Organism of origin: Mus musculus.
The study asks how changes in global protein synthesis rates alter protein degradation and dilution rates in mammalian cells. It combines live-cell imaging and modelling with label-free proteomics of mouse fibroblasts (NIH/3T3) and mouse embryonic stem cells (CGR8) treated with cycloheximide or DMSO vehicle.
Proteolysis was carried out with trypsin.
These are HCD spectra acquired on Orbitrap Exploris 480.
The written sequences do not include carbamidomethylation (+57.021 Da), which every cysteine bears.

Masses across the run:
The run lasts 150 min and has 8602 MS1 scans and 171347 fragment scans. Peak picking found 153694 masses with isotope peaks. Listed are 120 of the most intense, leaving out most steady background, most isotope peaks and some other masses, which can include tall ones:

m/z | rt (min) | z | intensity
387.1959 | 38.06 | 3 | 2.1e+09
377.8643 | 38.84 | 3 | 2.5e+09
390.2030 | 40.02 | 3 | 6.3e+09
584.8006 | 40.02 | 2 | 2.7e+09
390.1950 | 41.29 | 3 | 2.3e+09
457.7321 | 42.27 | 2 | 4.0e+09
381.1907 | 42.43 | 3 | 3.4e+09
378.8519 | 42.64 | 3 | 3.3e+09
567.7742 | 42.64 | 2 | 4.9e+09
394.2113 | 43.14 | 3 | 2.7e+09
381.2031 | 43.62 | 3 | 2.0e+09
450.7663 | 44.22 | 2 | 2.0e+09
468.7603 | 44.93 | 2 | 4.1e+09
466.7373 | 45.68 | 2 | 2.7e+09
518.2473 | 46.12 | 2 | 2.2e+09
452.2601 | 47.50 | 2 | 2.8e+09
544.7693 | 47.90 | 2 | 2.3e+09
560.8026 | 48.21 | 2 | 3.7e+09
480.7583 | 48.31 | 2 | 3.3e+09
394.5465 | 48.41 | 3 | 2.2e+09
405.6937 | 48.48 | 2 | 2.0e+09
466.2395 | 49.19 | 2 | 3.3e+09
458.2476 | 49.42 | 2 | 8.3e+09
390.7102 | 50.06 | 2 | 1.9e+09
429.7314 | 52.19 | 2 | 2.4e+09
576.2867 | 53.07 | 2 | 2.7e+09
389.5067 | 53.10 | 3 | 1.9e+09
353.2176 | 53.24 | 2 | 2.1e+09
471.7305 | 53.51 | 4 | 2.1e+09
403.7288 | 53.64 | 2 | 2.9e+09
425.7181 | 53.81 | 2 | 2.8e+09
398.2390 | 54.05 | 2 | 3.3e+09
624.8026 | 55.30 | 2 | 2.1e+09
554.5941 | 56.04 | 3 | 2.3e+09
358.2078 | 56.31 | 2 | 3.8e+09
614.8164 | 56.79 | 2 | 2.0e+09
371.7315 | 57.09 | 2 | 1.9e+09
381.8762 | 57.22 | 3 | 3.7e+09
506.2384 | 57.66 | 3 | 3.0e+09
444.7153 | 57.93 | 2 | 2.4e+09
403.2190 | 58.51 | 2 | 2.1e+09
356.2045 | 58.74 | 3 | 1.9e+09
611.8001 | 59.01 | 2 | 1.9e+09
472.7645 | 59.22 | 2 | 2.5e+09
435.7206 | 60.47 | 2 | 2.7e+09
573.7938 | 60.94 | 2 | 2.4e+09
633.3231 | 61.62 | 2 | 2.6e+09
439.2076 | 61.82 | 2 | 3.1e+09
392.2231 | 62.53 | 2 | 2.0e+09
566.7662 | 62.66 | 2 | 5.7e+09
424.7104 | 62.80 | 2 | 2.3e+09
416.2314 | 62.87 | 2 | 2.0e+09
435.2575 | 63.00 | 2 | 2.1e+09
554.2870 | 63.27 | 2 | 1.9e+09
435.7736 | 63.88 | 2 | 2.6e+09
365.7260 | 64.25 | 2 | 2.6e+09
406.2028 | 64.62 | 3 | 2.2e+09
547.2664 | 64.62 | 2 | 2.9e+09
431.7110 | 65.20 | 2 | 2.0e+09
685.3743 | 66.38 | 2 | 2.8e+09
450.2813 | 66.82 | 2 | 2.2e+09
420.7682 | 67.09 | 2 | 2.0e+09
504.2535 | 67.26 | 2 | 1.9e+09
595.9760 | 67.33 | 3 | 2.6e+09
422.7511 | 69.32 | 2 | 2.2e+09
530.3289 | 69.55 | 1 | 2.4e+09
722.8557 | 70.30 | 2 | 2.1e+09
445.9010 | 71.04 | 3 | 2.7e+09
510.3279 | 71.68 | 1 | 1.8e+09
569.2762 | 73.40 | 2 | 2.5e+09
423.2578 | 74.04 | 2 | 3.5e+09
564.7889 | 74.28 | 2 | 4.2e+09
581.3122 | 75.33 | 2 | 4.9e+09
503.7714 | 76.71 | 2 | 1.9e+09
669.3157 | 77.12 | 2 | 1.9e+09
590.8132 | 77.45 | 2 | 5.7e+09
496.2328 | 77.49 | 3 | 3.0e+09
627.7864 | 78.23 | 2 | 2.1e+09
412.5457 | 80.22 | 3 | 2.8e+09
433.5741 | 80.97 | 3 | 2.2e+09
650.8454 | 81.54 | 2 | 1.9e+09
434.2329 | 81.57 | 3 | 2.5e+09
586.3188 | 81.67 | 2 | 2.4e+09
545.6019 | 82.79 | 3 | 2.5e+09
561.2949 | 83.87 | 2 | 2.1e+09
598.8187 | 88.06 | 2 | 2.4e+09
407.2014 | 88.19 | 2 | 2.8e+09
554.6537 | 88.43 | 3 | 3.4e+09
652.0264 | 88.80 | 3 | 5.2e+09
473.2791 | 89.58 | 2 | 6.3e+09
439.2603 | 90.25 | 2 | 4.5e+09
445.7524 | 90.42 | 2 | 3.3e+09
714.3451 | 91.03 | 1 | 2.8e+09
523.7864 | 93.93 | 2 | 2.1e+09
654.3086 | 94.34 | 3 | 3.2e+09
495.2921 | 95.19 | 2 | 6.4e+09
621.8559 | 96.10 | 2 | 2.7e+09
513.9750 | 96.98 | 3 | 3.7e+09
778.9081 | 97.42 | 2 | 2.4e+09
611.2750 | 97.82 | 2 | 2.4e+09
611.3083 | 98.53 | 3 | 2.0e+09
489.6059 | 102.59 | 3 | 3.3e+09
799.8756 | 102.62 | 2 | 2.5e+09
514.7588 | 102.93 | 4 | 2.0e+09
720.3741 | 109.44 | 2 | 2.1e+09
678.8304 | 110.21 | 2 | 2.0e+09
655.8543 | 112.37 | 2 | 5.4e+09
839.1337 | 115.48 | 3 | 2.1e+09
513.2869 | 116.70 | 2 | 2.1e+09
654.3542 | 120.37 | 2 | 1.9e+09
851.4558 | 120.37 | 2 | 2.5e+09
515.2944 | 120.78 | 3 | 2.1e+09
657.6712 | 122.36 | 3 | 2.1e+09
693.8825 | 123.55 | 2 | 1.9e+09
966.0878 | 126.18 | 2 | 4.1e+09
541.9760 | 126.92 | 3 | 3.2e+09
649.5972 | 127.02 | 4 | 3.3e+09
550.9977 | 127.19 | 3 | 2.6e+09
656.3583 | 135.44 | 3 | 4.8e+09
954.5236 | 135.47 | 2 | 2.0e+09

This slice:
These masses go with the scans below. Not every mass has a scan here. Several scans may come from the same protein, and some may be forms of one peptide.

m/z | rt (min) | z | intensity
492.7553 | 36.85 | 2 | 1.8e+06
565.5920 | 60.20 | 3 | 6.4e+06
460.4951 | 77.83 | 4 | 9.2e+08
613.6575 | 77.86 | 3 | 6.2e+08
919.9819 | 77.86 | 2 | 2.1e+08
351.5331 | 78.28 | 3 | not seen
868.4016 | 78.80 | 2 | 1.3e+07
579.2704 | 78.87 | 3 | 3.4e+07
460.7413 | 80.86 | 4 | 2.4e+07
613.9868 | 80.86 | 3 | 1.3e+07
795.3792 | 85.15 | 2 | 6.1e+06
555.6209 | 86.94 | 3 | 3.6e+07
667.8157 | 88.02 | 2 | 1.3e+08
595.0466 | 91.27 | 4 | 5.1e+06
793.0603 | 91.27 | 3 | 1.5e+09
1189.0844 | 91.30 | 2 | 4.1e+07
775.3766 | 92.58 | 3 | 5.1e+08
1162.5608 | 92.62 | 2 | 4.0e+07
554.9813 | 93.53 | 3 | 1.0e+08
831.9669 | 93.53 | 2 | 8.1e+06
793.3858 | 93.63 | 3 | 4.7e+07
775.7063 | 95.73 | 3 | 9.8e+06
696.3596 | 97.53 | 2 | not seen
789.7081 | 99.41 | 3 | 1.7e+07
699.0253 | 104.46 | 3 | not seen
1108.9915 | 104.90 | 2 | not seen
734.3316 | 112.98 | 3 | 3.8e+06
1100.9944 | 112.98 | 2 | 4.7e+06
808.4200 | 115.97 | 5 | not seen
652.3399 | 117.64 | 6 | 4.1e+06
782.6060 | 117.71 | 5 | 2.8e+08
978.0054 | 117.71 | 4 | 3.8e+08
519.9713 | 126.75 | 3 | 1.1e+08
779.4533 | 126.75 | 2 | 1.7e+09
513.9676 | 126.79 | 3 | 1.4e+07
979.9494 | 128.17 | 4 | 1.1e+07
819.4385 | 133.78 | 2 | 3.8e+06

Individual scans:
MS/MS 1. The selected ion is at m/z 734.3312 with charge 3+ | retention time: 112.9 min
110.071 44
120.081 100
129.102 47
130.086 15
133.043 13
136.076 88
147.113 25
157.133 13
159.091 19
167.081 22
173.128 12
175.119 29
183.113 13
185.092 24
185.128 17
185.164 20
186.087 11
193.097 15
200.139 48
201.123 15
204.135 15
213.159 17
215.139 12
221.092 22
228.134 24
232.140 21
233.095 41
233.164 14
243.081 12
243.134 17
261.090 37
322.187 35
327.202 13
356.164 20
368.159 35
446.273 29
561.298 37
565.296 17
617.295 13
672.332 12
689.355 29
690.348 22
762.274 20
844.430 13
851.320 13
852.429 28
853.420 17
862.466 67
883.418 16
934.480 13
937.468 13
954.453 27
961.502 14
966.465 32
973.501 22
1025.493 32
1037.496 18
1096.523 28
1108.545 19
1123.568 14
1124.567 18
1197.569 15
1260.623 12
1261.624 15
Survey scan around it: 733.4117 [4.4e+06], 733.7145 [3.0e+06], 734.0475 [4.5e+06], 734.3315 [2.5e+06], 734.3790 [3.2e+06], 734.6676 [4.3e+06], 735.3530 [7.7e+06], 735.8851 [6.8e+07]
Peptide: EMEENFALEAANYQDTIGR
Reliability: 99%
Fragment annotation:
120.081: Imm-F
136.076: Imm-Y
233.095: a2
561.298: y5
261.090: b2
966.465: y8
175.119: y1
689.355: y6
446.273: y4
852.429: y7
232.140: y2
762.274: b6-H2O
1108.545: y10
1037.496: y9
851.320: b7
672.332: y6-NH3
243.081: b2-H2O

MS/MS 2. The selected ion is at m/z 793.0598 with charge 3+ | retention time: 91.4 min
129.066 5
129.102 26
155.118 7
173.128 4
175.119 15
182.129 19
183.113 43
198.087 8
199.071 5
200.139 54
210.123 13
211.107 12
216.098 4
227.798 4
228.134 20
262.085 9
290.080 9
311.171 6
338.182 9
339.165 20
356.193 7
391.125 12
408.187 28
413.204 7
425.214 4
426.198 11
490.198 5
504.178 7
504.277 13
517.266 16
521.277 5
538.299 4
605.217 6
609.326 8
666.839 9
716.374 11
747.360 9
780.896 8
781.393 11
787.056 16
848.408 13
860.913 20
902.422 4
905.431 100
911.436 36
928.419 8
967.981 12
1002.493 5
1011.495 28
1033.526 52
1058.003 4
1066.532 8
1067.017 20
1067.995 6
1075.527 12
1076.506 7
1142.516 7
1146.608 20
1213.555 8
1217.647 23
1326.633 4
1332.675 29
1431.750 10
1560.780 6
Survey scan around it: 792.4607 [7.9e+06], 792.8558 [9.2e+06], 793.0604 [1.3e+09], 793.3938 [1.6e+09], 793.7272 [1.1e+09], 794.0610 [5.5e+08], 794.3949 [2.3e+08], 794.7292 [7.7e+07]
Peptide: QVQSLTCEVDALKGTNESLER
Reliability: 99%
Fragment annotation:
905.431: y8
200.139: a2
1033.526: y9
911.436: y16++
1332.675: y12
1011.495: y18++
1217.647: y11
860.913: y15++
1067.017: y19-NH3++
1146.608: y10
228.134: b2
339.165: b3-NH3
787.056: precursor-H2O+++
517.266: y9++
175.119: y1
210.123: b2-H2O
504.277: y4
848.408: y7
1075.527: y19++
967.981: y17++
211.107: b2-NH3
391.125: int. TCE
781.393: y14++ M+1
716.374: y13++
426.198: b4-NH3
1431.750: y13
338.182: b3-H2O
262.085: int. TC
290.080: int. CE
747.360: y6
666.839: y12++
928.419: b8-H2O
198.087: int. QS-H2O
1213.555: b11-H2O
609.326: y11++
780.896: y14++
504.178: int. CEVD
1142.516: b10-H2O
356.193: b3
1560.780: y14
490.198: int. TCEV
1002.493: y18-H2O++
216.098: int. QS
425.214: b4-H2O
902.422: y16-H2O++
538.299: b5-H2O
1326.633: b12-H2O

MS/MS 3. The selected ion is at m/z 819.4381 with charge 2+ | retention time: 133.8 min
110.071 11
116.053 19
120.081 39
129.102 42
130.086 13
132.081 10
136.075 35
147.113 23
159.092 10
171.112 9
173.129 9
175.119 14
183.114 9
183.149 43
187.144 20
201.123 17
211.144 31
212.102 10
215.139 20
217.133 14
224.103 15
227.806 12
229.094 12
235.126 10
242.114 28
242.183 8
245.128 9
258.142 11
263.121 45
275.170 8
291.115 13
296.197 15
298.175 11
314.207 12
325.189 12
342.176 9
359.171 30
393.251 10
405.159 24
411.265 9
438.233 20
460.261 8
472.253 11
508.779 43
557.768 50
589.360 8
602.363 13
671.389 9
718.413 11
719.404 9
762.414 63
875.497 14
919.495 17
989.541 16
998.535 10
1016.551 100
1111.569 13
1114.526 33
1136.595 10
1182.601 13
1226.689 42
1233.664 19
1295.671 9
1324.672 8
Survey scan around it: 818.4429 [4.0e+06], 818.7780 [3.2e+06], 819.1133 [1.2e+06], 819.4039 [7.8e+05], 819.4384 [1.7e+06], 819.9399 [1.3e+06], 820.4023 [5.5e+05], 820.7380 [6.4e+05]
Peptide: ISLPLPTFS[+79.9663]SLNLR
Reliability: 75%
Could also be: ISLPLPT[+79.9663]FSSLNLR 20%
The peaks do not settle the modification site.
Fragment annotation (top candidate):
1016.551: y9-H3PO4
557.768: y9++
508.779: y9-H3PO4++
1226.689: y11-H3PO4
120.081: Imm-F
1114.526: y9
919.495: y8-H3PO4
201.123: b2
296.197: b3-H2O
175.119: y1
602.363: y5
314.207: b3
298.175: int. SLP
393.251: b4-H2O
671.389: y6-H3PO4
183.114: b2-H2O
173.129: a2
1324.672: y11

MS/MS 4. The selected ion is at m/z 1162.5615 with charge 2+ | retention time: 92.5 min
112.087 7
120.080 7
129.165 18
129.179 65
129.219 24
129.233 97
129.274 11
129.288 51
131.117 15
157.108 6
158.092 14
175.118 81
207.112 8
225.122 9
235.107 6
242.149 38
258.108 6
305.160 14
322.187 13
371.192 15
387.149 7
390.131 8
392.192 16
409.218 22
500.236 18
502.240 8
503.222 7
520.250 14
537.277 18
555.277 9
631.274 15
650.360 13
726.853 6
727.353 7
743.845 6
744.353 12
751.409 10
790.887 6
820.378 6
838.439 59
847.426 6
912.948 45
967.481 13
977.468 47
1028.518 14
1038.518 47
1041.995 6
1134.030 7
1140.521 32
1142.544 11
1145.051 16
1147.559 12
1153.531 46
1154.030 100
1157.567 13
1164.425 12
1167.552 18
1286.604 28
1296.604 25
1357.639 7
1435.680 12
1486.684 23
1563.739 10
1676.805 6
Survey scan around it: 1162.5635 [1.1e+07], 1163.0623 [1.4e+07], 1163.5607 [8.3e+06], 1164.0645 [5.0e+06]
Peptide: LQEEMLQREEAESTLQSFR
Reliability: 99%
Fragment annotation:
175.118: y1
838.439: y7
1038.518: y9
977.468: y16++
912.948: y15++
242.149: b2
1286.604: b10
1296.604: y11
1486.684: b12
409.218: y3
500.236: b4
1167.552: y10
537.277: y4
392.192: y3-NH3
371.192: b3
631.274: b5
158.092: y1-NH3
520.250: y4-NH3
305.160: y2-NH3
1028.518: b8
322.187: y2
650.360: y5
967.481: y8
1157.567: b9
744.353: b6
1435.680: y12-NH3
751.409: y6
1563.739: y13-NH3
225.122: b2-NH3
390.131: int. EEM
207.112: int. SF-CO
120.080: Imm-F
727.353: y12++ M+1
112.087: Imm-R-NH3
387.149: int. QEE
1357.639: b11
726.853: y12++
1041.995: y17++
847.426: y14++
157.108: y1-H2O
258.108: int. QE
790.887: y13++
743.845: b12++
235.107: int. SF

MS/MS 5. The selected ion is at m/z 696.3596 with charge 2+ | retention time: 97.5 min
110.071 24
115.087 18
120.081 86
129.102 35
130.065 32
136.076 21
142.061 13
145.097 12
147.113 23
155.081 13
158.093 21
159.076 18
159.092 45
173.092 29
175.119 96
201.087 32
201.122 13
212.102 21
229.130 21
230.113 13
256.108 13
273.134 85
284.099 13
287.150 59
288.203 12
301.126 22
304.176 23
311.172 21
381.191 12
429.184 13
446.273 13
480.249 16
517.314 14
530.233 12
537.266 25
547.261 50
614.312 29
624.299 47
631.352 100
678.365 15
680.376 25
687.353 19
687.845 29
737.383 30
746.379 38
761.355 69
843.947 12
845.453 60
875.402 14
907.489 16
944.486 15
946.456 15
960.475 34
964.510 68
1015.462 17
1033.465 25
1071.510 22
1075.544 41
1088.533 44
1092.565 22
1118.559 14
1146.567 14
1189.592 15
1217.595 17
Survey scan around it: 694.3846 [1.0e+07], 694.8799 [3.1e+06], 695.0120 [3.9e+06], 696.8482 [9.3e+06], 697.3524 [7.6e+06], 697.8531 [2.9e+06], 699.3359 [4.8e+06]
Peptide: FRQDVDNASLAR
Reliability: 90%
Fragment annotation:
631.352: y6
175.119: y1
120.081: Imm-F
761.355: b6
845.453: y8
287.150: b2-NH3
547.261: b4
1088.533: y10
746.379: y7
960.475: y9
687.845: precursor-NH3++
614.312: y11-NH3++
1033.465: b9
304.176: b2
1071.510: y10-NH3
229.130: y2-NH3
158.093: y1-NH3
687.353: precursor-H2O++
159.076: int. AS
1217.595: b11
1015.462: b9-H2O
1189.592: a11
875.402: b7
517.314: y5
1146.567: b10
1118.559: a10
201.122: int. SL
446.273: y4
530.233: b4-NH3

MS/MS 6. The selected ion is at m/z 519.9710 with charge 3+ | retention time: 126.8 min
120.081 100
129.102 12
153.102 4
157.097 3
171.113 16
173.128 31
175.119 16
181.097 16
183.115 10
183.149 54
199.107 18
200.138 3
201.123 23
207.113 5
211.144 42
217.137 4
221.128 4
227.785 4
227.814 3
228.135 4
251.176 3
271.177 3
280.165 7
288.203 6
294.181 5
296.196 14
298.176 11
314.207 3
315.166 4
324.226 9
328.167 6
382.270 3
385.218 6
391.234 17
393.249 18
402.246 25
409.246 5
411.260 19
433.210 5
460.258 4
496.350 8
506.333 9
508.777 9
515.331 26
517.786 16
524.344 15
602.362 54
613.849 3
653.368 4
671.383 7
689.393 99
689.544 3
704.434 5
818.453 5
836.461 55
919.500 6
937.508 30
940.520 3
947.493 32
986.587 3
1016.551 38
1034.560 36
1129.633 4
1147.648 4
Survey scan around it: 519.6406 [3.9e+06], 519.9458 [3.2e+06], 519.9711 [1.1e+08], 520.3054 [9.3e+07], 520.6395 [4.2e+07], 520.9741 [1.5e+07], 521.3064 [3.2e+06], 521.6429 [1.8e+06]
Peptide: ISLPLPTFSSLNLR
Reliability: 99%
Fragment annotation:
120.081: Imm-F
689.393: y6
836.461: y7
602.362: y5
183.149: int. LP-CO
211.144: int. LP
1016.551: y9-H2O
1034.560: y9
173.128: a2
937.508: y8
515.331: y4
402.246: y3
201.123: b2
411.260: b4
393.249: b4-H2O
199.107: int. PT
175.119: y1
171.113: int. PT-CO
181.097: int. PT-H2O
517.786: y9++
524.344: b5
296.196: b3-H2O
298.176: int. SLP
183.115: b2-H2O
508.777: y9-H2O++
324.226: int. LPL
506.333: b5-H2O
496.350: a5
280.165: int. SLP-H2O
671.383: y6-H2O
919.500: y8-H2O
385.218: y3-NH3
288.203: y2
704.434: b7-H2O
409.246: int. PLPT
433.210: int. PTFS
818.453: y7-H2O
1129.633: y10-H2O
228.135: int. LN
460.258: y8-H2O++
315.166: int. SLN
1147.648: y10
271.177: y2-NH3
314.207: b3
613.849: y11-H2O++
200.138: int. LN-CO

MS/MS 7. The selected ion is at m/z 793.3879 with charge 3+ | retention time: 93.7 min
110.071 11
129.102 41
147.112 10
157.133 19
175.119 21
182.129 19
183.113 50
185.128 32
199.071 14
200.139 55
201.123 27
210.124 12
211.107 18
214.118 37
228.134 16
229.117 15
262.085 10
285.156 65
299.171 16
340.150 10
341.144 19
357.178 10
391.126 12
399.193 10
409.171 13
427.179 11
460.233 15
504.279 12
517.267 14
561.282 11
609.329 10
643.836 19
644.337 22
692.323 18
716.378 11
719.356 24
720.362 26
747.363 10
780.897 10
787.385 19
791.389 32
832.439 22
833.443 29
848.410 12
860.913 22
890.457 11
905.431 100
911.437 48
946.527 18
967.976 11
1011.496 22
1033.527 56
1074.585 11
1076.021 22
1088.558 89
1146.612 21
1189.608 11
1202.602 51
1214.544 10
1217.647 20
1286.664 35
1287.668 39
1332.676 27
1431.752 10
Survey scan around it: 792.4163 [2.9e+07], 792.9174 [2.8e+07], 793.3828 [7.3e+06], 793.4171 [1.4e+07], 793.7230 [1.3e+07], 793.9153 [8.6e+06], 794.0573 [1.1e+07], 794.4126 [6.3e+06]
Against scan 2, the neutral mass is about 0.98 Da heavier. Shared peaks include scan 2's y12, y13, y13++, y14++, y15++, y16++, y17++ and y18++. Shifted by that mass, divided by the ion's charge: scan 2's b3 to 357.178, y19++ to 1076.021.
Peptide: QVQ[+0.9840]SLTCEVDALKGTNESLER
Reliability: 98%
Fragment annotation:
905.431: y8
1033.527: y9
200.139: a2
183.113: int. SL-H2O
911.437: y16++
185.128: int. AL
201.123: int. SL
1332.676: y12
1011.496: y18++
1076.021: y19++
860.913: y15++
175.119: y1
1146.612: y10
1217.647: y11
157.133: int. AL-CO
787.385: precursor-H2O+++
211.107: b2-NH3
228.134: b2
229.117: int. VQ[+0.9840]
517.267: y9++
210.124: b2-H2O
848.410: y7
504.279: y4
391.126: int. TCE
427.179: b4-NH3
967.976: y17++
716.378: y13++
1431.752: y13
340.150: b3-NH3
780.897: y14++
262.085: int. TC
1214.544: b11-H2O
609.329: y11++
747.363: y6
357.178: b3

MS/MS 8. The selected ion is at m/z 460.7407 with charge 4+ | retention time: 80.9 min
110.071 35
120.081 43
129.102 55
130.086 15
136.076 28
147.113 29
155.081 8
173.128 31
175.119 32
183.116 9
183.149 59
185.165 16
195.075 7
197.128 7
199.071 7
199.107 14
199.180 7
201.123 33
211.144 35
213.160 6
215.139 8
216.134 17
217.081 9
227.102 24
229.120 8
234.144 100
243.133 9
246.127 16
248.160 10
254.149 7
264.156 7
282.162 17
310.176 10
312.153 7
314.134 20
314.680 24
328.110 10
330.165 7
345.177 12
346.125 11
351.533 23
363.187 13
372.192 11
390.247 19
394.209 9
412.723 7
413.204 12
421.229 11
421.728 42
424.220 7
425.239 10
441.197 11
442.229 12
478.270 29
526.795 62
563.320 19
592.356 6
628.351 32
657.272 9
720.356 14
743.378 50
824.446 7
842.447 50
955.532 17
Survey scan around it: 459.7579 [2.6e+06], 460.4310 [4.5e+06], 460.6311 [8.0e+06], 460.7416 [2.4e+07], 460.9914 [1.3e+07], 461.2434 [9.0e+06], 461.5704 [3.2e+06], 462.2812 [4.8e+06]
Peptide: ETN[+0.9840]LESLPLVDTHSKR
Reliability: 95%
Fragment annotation:
526.795: y9++
842.447: y7
743.378: y6
421.728: y7++
110.071: Imm-H
175.119: y1
628.351: y5
478.270: y8++
314.680: y5++
351.533: y9+++
390.247: y3
955.532: y8
363.187: y6-H2O++
372.192: y6++
346.125: b3
441.197: b4-H2O
425.239: int. PLVD
328.110: b3-H2O
657.272: b6-H2O
312.153: int. TN[+0.9840]L-H2O
330.165: int. TN[+0.9840]L
264.156: y4++
412.723: y7-H2O++

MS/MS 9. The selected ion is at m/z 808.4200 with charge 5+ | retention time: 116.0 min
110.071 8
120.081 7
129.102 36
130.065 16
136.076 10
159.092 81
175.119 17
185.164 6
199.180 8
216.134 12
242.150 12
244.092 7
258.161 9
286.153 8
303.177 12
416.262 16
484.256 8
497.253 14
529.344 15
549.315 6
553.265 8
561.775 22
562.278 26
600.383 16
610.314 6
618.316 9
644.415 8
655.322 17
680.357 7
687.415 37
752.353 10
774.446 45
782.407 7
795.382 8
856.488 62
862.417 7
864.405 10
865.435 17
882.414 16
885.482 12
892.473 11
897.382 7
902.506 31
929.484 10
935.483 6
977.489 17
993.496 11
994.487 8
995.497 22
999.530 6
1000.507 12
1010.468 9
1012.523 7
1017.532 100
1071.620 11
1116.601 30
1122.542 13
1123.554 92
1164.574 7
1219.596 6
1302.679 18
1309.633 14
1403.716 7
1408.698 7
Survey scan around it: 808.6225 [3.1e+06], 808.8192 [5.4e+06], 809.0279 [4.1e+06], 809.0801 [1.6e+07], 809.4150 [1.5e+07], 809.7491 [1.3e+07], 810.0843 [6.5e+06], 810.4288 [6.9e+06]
Peptide: KLHDEEIQELQAQ[+0.9840]IQEQHVQIDVDVSKPDLTAALR
Reliability: 25%
Could also be: KLHDEEIQELQAQIQ[+0.9840]EQHVQIDVDVSKPDLTAALR 15%; KLHDEEIQELQAQIQEQ[+0.9840]HVQIDVDVSKPDLTAALR 15%; KLHDEEIQELQAQIQEQHVQ[+0.9840]IDVDVSKPDLTAALR 15%; none of these 30%
The peaks do not settle the modification site.
Fragment annotation (top candidate):
856.488: y8
562.278: b9++ M+1
561.775: b9++
1302.679: y23++
175.119: y1
865.435: b7
497.253: b8++
1122.542: b9
993.496: b8
1071.620: y10
892.473: y24+++
752.353: b6
618.316: b10++
110.071: Imm-H
553.265: b9-NH3++
644.415: y6

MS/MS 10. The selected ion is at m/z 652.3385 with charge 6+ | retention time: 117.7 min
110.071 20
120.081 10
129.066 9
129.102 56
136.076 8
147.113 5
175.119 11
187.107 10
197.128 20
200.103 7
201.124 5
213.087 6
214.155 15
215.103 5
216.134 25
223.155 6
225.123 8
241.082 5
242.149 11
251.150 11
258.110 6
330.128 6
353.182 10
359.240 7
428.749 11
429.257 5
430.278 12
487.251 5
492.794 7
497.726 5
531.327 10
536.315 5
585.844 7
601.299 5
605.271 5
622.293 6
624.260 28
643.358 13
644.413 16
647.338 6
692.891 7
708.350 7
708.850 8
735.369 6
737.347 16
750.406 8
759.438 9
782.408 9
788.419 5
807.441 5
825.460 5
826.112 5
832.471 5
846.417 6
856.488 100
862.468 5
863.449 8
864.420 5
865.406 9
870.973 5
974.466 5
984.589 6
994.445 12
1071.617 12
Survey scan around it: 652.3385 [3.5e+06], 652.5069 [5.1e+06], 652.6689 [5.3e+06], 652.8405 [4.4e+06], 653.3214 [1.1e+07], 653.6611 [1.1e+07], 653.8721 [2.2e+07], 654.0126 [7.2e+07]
Peptide: LHDEEIQELQAQIQEQHVQIDVDVSKPDLTAALR
Reliability: 99%
Fragment annotation:
856.488: y8
624.260: b5
216.134: int. SK
110.071: Imm-H
737.347: b6
644.413: y6
214.155: int. IQ-CO
643.358: y12++
994.445: b8
430.278: y4
1071.617: y10
242.149: int. IQ
251.150: b2
175.119: y1
428.749: y8++
531.327: y5
187.107: int. VS
865.406: b7
759.438: y7
750.406: y14++
708.850: b12-H2O++
200.103: int. QA
585.844: y11++
359.240: y3
492.794: y9++
692.891: y13++
258.110: int. QE
223.155: a2
330.128: int. DVD
213.087: int. PD
984.589: y9
215.103: int. DV
536.315: y10++
870.973: y16++
862.468: y16-NH3++
497.726: b8++

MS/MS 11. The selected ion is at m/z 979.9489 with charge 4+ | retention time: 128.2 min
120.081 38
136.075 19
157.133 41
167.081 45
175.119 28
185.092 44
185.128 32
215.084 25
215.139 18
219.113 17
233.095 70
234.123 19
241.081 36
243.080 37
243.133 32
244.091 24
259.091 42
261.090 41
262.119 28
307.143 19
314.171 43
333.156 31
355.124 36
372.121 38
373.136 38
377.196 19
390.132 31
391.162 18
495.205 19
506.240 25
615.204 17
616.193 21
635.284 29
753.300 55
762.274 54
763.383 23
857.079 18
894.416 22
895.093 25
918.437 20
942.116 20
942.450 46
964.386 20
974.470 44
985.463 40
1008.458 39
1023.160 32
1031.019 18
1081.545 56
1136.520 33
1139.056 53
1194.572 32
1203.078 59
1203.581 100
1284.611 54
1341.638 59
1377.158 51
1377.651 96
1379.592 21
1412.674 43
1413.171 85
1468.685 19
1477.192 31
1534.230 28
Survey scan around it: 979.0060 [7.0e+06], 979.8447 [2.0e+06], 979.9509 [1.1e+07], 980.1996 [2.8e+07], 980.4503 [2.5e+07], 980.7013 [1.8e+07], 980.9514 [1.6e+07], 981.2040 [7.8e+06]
Peptide: EMEENFALEAANYQDTIGRLQDEIQNMKEEMAR
Reliability: 99%
Fragment annotation:
1203.581: y20++ M+1
1377.651: y23++ M+1
1413.171: y24++ M+1
233.095: a2
1203.078: y20++
1341.638: y22++
1081.545: y18++
1284.611: y21++
762.274: b6-H2O
1139.056: y19++
1377.158: y23++
942.450: y24+++ M+1
974.470: y16++
1412.674: y24++
314.171: int. ALE
259.091: int. EE
157.133: int. AL-CO
261.090: b2
1008.458: y8
120.081: Imm-F
372.121: b3-H2O
373.136: int. EEN
243.080: b2-H2O
355.124: int. EEN-H2O
241.081: int. EE-H2O
1136.520: y9
185.128: int. AL
243.133: int. LE
1194.572: y20-NH3++
390.132: b3
1477.192: y25++
333.156: int. NFA
635.284: y5
262.119: int. NF
175.119: y1
506.240: y4
244.091: int. EN
763.383: y6
894.416: y7
616.193: b5-NH3
918.437: y23+++
942.116: y24+++
136.075: Imm-Y
377.196: y3
234.123: int. NF-CO
1468.685: y25-NH3++
391.162: int. ENF
215.139: int. TI
1031.019: y17++
219.113: int. FA
615.204: b5-H2O

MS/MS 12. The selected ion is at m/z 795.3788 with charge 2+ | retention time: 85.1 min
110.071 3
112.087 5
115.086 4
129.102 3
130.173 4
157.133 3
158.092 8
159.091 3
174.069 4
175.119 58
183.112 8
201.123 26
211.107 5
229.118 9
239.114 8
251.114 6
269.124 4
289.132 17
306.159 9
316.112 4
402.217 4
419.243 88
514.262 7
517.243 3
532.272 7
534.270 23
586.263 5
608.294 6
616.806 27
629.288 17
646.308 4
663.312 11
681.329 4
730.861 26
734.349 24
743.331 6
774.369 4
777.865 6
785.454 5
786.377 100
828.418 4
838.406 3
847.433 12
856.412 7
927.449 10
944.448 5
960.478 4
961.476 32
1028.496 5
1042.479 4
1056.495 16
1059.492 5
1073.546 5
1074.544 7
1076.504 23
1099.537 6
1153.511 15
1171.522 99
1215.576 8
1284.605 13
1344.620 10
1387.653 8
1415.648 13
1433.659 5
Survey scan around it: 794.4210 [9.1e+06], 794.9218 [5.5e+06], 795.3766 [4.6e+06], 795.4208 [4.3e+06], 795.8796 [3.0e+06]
Peptide: EVERDNLAEDIMR
Reliability: 99%
Fragment annotation:
786.377: precursor-H2O++
1171.522: b10
419.243: y3
175.119: y1
961.476: y8
616.806: y10++
201.123: a2
730.861: y12++
734.349: y6
1076.504: y9
534.270: y4
629.288: b5
289.132: y2-NH3
1056.495: b9
1153.511: b10-H2O
1284.605: b11
1415.648: b12
847.433: y7
663.312: y5
1344.620: y11-NH3
927.449: b8
229.118: b2
306.159: y2
1387.653: a12
158.092: y1-NH3
1215.576: y10-NH3
514.262: b4
856.412: b7
743.331: b6
608.294: y10-NH3++
944.448: y8-NH3
112.087: Imm-R-NH3
211.107: b2-H2O
1028.496: a9
586.263: b10++
828.418: a7
316.112: int. AED
681.329: y11++
402.217: y3-NH3
838.406: b7-H2O
517.243: y4-NH3

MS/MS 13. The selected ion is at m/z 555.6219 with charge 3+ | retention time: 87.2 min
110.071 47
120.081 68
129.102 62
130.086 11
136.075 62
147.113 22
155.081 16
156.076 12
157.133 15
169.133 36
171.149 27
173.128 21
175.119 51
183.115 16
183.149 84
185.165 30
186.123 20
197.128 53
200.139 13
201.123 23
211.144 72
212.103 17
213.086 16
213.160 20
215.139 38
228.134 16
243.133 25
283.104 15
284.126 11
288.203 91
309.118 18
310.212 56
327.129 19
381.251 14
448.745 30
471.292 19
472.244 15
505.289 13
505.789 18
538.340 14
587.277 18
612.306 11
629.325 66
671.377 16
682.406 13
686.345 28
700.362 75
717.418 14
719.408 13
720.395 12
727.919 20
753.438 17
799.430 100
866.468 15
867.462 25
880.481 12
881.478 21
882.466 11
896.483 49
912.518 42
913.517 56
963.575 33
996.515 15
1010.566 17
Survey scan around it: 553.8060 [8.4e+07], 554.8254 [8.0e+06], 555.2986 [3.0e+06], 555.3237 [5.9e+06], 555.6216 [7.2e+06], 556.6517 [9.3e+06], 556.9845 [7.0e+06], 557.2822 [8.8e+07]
Peptide: ET[-18.0106]NLESLPLVDTHSK
Reliability: 50%
Could also be: E[-18.0106]TNLESLPLVDTHSK 25%; ETNLE[-18.0106]SLPLVDTHSK 5%; ETNLES[-18.0106]LPLVDTHSK 5%
The peaks do not settle the modification site.
Fragment annotation (top candidate):
799.430: y7
129.102: y1-H2O
896.483: y8
110.071: Imm-H
448.745: y8++
686.345: y6
147.113: y1
327.129: b3
587.277: y5
309.118: b3-H2O
213.086: b2
505.289: y9++
130.086: y1-NH3

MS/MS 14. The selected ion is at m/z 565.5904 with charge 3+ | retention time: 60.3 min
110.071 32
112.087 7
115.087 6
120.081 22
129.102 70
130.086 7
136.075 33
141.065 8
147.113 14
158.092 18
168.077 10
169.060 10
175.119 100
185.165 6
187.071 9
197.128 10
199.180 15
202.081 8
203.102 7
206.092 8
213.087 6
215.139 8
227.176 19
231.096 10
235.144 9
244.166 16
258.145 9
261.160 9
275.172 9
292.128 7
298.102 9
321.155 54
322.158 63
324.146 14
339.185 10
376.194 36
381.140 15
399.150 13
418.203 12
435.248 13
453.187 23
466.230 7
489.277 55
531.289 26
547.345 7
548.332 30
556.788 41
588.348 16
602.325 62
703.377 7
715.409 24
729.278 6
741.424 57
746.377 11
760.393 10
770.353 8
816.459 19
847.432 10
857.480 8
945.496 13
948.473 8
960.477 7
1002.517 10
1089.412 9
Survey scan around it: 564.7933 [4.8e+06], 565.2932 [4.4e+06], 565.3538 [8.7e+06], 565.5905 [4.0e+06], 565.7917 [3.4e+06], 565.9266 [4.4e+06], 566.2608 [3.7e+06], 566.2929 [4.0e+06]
Peptide: EGADDKMTSGDVLSNR
Reliability: 99%
Fragment annotation:
175.119: y1
489.277: y4
376.194: y3
158.092: y1-NH3
588.348: y5
760.393: y7
169.060: b2-H2O
847.432: y8
1089.412: b11-H2O
187.071: b2
948.473: y9
112.087: Imm-R-NH3
466.230: y9-NH3++
703.377: y6

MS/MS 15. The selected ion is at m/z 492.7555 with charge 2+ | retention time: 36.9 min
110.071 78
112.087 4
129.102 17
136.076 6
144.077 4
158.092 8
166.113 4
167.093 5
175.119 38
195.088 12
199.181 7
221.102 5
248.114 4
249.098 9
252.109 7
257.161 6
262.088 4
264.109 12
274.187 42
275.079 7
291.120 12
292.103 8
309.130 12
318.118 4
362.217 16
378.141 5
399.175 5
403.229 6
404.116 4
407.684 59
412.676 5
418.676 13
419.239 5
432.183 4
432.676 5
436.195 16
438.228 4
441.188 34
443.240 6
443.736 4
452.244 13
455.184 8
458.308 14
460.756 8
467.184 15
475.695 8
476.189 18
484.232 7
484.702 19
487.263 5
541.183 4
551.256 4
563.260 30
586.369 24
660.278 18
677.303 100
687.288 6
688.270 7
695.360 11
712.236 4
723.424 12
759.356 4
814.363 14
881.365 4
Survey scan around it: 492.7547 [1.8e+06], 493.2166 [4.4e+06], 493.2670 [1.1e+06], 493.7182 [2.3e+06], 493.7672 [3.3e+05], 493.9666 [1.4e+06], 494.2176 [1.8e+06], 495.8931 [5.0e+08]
Peptide: M[+15.9949]NHQALVR
Reliability: 99%
Fragment annotation:
110.071: Imm-H
274.187: y2
175.119: y1
586.369: y5
362.217: y6++
458.308: y4
723.424: y6
264.109: b4++
460.756: precursor-CH4SO++
158.092: y1-NH3
257.161: y2-NH3
419.239: y7++
112.087: Imm-R-NH3
262.088: b2

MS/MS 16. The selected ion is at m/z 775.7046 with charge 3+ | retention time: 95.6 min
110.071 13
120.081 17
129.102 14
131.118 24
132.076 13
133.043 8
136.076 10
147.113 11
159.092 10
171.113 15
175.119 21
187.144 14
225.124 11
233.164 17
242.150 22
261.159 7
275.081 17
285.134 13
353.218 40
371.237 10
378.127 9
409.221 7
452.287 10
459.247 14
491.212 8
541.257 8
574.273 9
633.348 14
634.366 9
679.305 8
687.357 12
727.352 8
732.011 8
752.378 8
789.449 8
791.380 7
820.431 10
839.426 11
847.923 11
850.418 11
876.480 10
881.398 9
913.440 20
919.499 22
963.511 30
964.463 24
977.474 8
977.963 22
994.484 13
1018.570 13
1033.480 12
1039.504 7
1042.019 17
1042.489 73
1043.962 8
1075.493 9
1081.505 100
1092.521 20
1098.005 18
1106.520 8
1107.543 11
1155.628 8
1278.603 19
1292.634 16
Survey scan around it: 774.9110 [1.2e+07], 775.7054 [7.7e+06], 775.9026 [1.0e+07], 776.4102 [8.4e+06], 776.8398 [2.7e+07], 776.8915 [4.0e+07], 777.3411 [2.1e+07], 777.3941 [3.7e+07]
Compared with scan 4, this peptide measures about 0.98 Da heavier. Shared peaks include scan 4's b2, y1 and y3. Shifted by that mass, divided by the ion's charge: that scan's y7 to 839.426, y9 to 1039.504, y12++ to 727.352, y13++ to 791.380, y14++ to 847.923.
Peptide: LQEEMLQREEAESTLQ[+0.9840]SFR
Reliability: 95%
Fragment annotation:
1042.489: y17++
242.150: b2
977.963: y16++
175.119: y1
913.440: y15++
1098.005: y18-NH3++
120.081: Imm-F
1033.480: y17-H2O++
847.923: y14++
225.124: b2-NH3
839.426: y7
727.352: y12++
1106.520: y18++
409.221: y3
791.380: y13++
1039.504: y9

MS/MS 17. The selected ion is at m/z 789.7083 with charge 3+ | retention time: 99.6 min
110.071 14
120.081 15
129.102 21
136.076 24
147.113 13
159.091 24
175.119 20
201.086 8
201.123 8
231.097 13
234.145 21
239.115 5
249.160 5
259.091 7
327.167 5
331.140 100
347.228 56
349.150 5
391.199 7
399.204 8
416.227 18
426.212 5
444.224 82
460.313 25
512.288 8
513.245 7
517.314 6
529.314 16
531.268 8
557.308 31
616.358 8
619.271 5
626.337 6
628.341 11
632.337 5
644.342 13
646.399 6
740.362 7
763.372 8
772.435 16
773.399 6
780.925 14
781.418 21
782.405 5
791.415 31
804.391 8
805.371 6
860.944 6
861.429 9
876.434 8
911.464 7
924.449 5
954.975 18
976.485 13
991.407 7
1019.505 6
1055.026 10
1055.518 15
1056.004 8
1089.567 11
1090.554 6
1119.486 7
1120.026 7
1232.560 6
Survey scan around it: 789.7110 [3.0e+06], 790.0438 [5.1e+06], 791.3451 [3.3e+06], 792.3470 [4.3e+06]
Peptide: EEAESTLQSFRQDVDN[+0.9840]ASLAR
Reliability: 85%
Could also be: none of these 15%
Fragment annotation:
175.119: y1
954.975: y17++
120.081: Imm-F
231.097: a2
1055.026: y19++
804.391: y14++
740.362: y13++
259.091: b2
911.464: y16++
860.944: y15++
517.314: y5
1019.505: y18++
632.337: y6

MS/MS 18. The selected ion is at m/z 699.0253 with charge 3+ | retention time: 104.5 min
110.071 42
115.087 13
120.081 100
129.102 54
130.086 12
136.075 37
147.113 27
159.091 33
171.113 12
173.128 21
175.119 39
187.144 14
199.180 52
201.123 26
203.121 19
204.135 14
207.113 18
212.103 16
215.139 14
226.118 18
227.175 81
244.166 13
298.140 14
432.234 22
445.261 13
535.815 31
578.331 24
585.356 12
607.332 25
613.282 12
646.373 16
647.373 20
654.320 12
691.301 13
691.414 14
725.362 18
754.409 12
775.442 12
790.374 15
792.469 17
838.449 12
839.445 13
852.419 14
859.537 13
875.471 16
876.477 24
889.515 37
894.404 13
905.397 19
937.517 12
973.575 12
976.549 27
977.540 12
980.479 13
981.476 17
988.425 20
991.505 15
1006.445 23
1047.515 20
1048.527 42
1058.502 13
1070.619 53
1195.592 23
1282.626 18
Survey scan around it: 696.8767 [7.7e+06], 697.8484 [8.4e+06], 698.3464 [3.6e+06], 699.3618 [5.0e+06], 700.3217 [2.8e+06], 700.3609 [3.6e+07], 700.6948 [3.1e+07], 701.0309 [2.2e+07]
Peptide: KFNGEDVDTISPTLGFNIK
Reliability: 99%
Fragment annotation:
120.081: Imm-F
129.102: y1-H2O
889.515: y8
976.549: y9
147.113: y1
578.331: y5
1006.445: b9
905.397: b8
792.469: y7
790.374: b7
852.419: b16-H2O++
691.414: y6
445.261: y8++
691.301: b6
130.086: y1-NH3
775.442: y7-NH3

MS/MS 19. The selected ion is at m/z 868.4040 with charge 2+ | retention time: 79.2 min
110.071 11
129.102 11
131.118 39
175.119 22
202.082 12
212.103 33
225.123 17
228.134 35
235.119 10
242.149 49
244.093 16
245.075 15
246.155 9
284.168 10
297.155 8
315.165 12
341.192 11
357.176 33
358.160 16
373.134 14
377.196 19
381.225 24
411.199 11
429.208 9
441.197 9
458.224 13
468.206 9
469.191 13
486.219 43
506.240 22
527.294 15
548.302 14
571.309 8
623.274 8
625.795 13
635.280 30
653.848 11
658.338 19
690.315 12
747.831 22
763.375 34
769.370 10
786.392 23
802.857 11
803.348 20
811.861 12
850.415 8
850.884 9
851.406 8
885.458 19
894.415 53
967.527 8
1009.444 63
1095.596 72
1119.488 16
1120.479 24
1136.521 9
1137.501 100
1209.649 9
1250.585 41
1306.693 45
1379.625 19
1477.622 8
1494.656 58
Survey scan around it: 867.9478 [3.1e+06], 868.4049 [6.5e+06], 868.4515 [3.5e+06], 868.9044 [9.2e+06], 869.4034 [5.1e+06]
Relative to scan 11, the neutral mass is about 2180.97 Da lighter. The peaks in common include that scan's y1, y3, y4, y5, y6 and y7.
Peptide: LQDEIQN[+0.9840]MKEEMAR
Reliability: 99%
Fragment annotation:
1137.501: y9
1009.444: y8
1494.656: y12
894.415: y7
242.149: b2
486.219: b4
1250.585: y10
763.375: y6
357.176: b3
635.280: y5
1120.479: y9-NH3
747.831: y12++
175.119: y1
506.240: y4
803.348: y13-NH3++
1379.625: y11
377.196: y3
225.123: b2-NH3
358.160: int. DEI
1119.488: y9-H2O
244.093: int. QD
245.075: int. DE
373.134: int. QDE
625.795: y10++
469.191: b4-NH3
458.224: a4
811.861: y13++
690.315: y11++
802.857: y13-H2O++
468.206: b4-H2O
246.155: y2
1477.622: y12-NH3

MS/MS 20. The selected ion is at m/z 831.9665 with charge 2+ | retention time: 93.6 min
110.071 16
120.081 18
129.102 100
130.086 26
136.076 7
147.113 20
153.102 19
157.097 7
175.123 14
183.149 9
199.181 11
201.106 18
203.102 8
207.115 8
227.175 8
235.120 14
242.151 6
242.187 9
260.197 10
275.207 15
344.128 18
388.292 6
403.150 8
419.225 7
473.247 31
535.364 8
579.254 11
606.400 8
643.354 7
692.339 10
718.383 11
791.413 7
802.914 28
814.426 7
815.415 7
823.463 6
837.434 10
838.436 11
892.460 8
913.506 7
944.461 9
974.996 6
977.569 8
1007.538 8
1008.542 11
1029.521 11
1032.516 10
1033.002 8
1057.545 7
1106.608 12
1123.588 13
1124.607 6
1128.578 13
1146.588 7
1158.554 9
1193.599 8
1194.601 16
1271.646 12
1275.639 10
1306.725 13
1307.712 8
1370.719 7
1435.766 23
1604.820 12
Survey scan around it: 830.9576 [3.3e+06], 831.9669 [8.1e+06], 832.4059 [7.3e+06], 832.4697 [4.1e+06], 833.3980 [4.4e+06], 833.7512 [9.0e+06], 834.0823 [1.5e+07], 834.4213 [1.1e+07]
Peptide: KVESLQ[+0.9840]EEIAFLKK
Reliability: 99%
Fragment annotation:
129.102: y1-H2O
130.086: y1-NH3
1435.766: y12
147.113: y1
120.081: Imm-F
275.207: y2
1128.578: b10
1306.725: y11
1106.608: y9
718.383: y12++
1275.639: b11
944.461: b8
977.569: y8
606.400: y5
535.364: y4
815.415: b7
1057.545: b9
1370.719: b12-H2O
388.292: y3
823.463: precursor-NH3++

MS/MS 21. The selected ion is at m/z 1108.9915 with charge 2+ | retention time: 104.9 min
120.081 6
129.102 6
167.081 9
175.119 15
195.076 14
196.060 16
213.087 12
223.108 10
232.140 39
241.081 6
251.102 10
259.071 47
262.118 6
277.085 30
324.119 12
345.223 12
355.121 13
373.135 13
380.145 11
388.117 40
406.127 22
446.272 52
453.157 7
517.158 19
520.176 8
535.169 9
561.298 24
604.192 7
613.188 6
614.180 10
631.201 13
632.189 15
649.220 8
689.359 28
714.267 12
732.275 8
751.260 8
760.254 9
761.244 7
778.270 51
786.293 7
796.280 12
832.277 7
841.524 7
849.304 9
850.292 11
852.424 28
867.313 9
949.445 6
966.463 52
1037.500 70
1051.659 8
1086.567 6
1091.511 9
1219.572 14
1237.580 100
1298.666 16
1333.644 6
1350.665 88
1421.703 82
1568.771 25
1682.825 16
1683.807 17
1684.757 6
Against scan 1, this peptide measures about 16.00 Da heavier. The peaks in common include scan 1's y1, y2, y4, y5, y6, y7, y8 and y9. Shifted by that mass: scan 1's b2 to 277.085, b7 to 867.313.
Peptide: EM[+15.9949]EENFALEAANYQDTIGR
Reliability: 99%
Fragment annotation:
1237.580: y11
1350.665: y12
1421.703: y13
1037.500: y9
446.272: y4
966.463: y8
778.270: b6-H2O
259.071: b2-H2O
388.117: b3-H2O
232.140: y2
277.085: b2
852.424: y7
689.359: y6
1568.771: y14
561.298: y5
406.127: b3
517.158: b4-H2O
1682.825: y15
175.119: y1
632.189: b5-NH3
1219.572: y11-H2O
631.201: b5-H2O
373.135: int. EEN
345.223: y3
796.280: b6
213.087: b2-CH4SO
850.292: b7-NH3
1091.511: y10-NH3
867.313: b7
849.304: b7-H2O
535.169: b4
120.081: Imm-F
949.445: y8-NH3
262.118: int. NF
1333.644: y12-NH3

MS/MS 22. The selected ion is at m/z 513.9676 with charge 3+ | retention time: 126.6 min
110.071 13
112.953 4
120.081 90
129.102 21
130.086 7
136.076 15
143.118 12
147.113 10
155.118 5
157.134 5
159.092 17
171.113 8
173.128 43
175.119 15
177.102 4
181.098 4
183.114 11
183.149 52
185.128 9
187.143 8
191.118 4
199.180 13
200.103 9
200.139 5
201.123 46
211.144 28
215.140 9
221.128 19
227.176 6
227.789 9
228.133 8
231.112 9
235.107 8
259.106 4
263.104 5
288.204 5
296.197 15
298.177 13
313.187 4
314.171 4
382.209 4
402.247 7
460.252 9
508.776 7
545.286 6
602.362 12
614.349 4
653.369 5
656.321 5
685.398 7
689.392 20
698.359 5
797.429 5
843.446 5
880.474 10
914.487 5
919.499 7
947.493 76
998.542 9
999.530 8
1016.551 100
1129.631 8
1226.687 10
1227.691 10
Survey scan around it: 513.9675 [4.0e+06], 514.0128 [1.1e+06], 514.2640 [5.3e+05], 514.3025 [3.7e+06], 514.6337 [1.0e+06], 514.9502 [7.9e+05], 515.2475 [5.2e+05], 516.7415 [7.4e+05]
Relative to scan 6, this peptide measures about 18.01 Da lighter. Recurring here: that scan's b2, y1, y2, y3, y5 and y6. Shifted by that mass, divided by the ion's charge: scan 6's y8 to 919.499, y9 to 1016.551, y9++ to 508.776, y10 to 1129.631.
Peptide: ISLPLPT[-18.0106]FSSLNLR
Reliability: 85%
Could also be: none of these 15%
Fragment annotation:
1016.551: y9
120.081: Imm-F
183.149: int. LP-CO
201.123: b2
173.128: a2
211.144: int. LP
689.392: y6
296.197: b3-H2O
175.119: y1
298.177: int. SLP
602.362: y5
183.114: b2-H2O
1227.691: y11 M+1
1226.687: y11
998.542: y9-H2O
231.112: int. T[-18.0106]F
460.252: y8++
999.530: y9-NH3
235.107: int. FS
1129.631: y10
228.133: int. LN
508.776: y9++
402.247: y3
919.499: y8
288.204: y2
200.139: int. LN-CO
181.098: int. PT[-18.0106]

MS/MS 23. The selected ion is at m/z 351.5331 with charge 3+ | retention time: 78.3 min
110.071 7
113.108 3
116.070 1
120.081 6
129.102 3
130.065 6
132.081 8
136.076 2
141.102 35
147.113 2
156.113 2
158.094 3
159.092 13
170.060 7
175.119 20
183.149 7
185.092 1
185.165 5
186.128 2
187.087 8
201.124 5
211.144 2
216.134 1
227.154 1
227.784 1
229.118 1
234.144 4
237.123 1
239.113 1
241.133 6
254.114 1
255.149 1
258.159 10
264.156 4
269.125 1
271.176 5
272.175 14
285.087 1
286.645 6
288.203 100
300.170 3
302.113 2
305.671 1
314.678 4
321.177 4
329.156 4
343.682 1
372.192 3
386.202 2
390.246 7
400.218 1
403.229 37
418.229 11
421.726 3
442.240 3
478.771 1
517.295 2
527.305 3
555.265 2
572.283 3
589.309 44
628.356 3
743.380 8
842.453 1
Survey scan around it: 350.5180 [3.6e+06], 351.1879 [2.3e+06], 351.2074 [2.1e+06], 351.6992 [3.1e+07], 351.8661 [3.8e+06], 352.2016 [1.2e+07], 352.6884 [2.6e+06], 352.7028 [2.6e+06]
Relative to scan 8, the neutral mass is about 787.36 Da lighter. Shared peaks include scan 8's y3, y4++, y5, y5++, y6, y6++, y7 and y7++.
Peptide: PLVDTHSKR
Reliability: 99%
Fragment annotation:
175.119: y1
743.380: y6
390.246: y3
183.149: a2
110.071: Imm-H
314.678: y5++
264.156: y4++
628.356: y5
527.305: y4
421.726: y7++
372.192: y6++
158.094: y1-NH3
211.144: b2
255.149: y4-H2O++
842.453: y7
305.671: y5-H2O++

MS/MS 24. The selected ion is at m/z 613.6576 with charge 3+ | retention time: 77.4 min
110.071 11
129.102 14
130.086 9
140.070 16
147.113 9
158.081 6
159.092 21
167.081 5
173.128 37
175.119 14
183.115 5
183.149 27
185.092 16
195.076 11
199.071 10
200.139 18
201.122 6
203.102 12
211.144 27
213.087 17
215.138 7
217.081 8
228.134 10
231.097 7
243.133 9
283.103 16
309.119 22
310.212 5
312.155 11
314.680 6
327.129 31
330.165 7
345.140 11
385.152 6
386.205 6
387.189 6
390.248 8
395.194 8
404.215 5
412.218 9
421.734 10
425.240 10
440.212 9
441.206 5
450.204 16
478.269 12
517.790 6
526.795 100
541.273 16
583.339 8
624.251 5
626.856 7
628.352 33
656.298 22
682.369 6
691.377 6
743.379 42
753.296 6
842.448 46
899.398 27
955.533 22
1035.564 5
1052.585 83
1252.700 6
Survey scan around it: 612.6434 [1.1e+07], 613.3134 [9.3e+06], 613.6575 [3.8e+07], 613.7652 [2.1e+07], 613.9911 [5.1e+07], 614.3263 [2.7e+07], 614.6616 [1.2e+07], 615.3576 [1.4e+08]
Compared with scan 8, the neutral mass is about 0.98 Da lighter. The peaks in common include that scan's y3, y5, y5++, y6, y7, y8, y8++ and y9++. Shifted by that mass: that scan's b3 to 345.140.
Peptide: ETNLESLPLVDTHSKR
Reliability: 99%
Fragment annotation:
526.795: y9++
1052.585: y9
842.448: y7
743.379: y6
173.128: int. SL-CO
628.352: y5
327.129: b3-H2O
183.149: int. LP-CO
211.144: int. LP
955.533: y8
200.139: int. NL-CO
213.087: b2-H2O
175.119: y1
478.269: y8++
203.102: a2
312.155: int. LES-H2O
345.140: b3
110.071: Imm-H
425.240: int. PLVD
228.134: int. NL
199.071: int. ES-H2O
440.212: b4-H2O
243.133: int. LE
390.248: y3
583.339: y10++
217.081: int. ES
231.097: b2
330.165: int. LES
626.856: y11++
215.138: int. LE-CO
201.122: int. SL
517.790: y9-H2O++
691.377: y12++
1252.700: y11
314.680: y5++
682.369: y12-H2O++
1035.564: y9-NH3
310.212: int. PLV
183.115: int. SL-H2O

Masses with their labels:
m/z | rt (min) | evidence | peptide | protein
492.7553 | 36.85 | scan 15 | M[+15.9949]NHQALVR | Bpnt2
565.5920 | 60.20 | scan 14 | EGADDKMTSGDVLSNR | Bpnt2
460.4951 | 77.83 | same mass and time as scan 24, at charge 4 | ETNLESLPLVDTHSKR | Vim
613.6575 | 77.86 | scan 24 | ETNLESLPLVDTHSKR | Vim
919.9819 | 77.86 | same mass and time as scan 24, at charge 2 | ETNLESLPLVDTHSKR | Vim
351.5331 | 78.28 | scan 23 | PLVDTHSKR | Vim
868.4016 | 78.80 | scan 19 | LQDEIQN[+0.9840]MKEEMAR | Vim
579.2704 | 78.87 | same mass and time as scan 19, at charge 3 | LQDEIQN[+0.9840]MKEEMAR | Vim
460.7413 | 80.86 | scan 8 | ETN[+0.9840]LESLPLVDTHSKR | Vim
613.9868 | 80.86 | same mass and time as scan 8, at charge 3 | ETN[+0.9840]LESLPLVDTHSKR | Vim
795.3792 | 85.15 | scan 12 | EVERDNLAEDIMR | Vim
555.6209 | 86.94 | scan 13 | ET[-18.0106]NLESLPLVDTHSK (site uncertain) | Vim
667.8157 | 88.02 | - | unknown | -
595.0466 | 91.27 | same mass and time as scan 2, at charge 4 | QVQSLTCEVDALKGTNESLER | Vim
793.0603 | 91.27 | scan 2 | QVQSLTCEVDALKGTNESLER | Vim
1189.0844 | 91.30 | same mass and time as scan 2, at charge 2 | QVQSLTCEVDALKGTNESLER | Vim
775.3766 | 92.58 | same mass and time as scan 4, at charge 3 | LQEEMLQREEAESTLQSFR | Vim
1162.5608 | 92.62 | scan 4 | LQEEMLQREEAESTLQSFR | Vim
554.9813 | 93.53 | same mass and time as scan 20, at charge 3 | KVESLQ[+0.9840]EEIAFLKK | Vim
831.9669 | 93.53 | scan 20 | KVESLQ[+0.9840]EEIAFLKK | Vim
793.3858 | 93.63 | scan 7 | QVQ[+0.9840]SLTCEVDALKGTNESLER | Vim
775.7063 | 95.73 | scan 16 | LQEEMLQREEAESTLQ[+0.9840]SFR | Vim
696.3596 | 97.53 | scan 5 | FRQDVDNASLAR | Vim
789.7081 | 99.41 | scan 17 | EEAESTLQSFRQDVDN[+0.9840]ASLAR | Vim
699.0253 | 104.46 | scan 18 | KFNGEDVDTISPTLGFNIK | Arl2
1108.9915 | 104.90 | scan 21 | EM[+15.9949]EENFALEAANYQDTIGR | Vim
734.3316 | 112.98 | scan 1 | EMEENFALEAANYQDTIGR | Vim
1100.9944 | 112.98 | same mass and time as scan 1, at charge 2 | EMEENFALEAANYQDTIGR | Vim
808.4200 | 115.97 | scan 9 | KLHDEEIQELQAQ[+0.9840]IQEQHVQIDVDVSKPDLTAALR (only a guess) | Vim, if the peptide is right
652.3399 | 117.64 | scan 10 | LHDEEIQELQAQIQEQHVQIDVDVSKPDLTAALR | Vim
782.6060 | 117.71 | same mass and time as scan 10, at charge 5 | LHDEEIQELQAQIQEQHVQIDVDVSKPDLTAALR | Vim
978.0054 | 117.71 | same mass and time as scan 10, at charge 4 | LHDEEIQELQAQIQEQHVQIDVDVSKPDLTAALR | Vim
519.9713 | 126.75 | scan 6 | ISLPLPTFSSLNLR | Vim
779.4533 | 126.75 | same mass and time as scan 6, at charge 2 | ISLPLPTFSSLNLR | Vim
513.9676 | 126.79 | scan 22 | ISLPLPT[-18.0106]FSSLNLR | Vim
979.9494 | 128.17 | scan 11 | EMEENFALEAANYQDTIGRLQDEIQNMKEEMAR | Vim
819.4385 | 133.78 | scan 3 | ISLPLPTFS[+79.9663]SLNLR (site uncertain) | Vim

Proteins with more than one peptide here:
- Scans 1, 2, 3, 4, 5, 6, 7, 8, 10, 11, 12, 13, 16, 17, 19, 20, 21, 22, 23 and 24: 14 peptides of Vimentin (Vim, P20152). These scans cover residues 172-184, 189-217, 223-270, 322-342, 346-378 and 411-440 of its 466 residues. Scan 9 may belong here too.
- Scans 14 and 15: 2 peptides of Golgi-resident adenosine 3',5'-bisphosphate 3'-phosphatase (Bpnt2, Q80V26). These scans cover residues 98-113 and 339-346 of its 356 residues.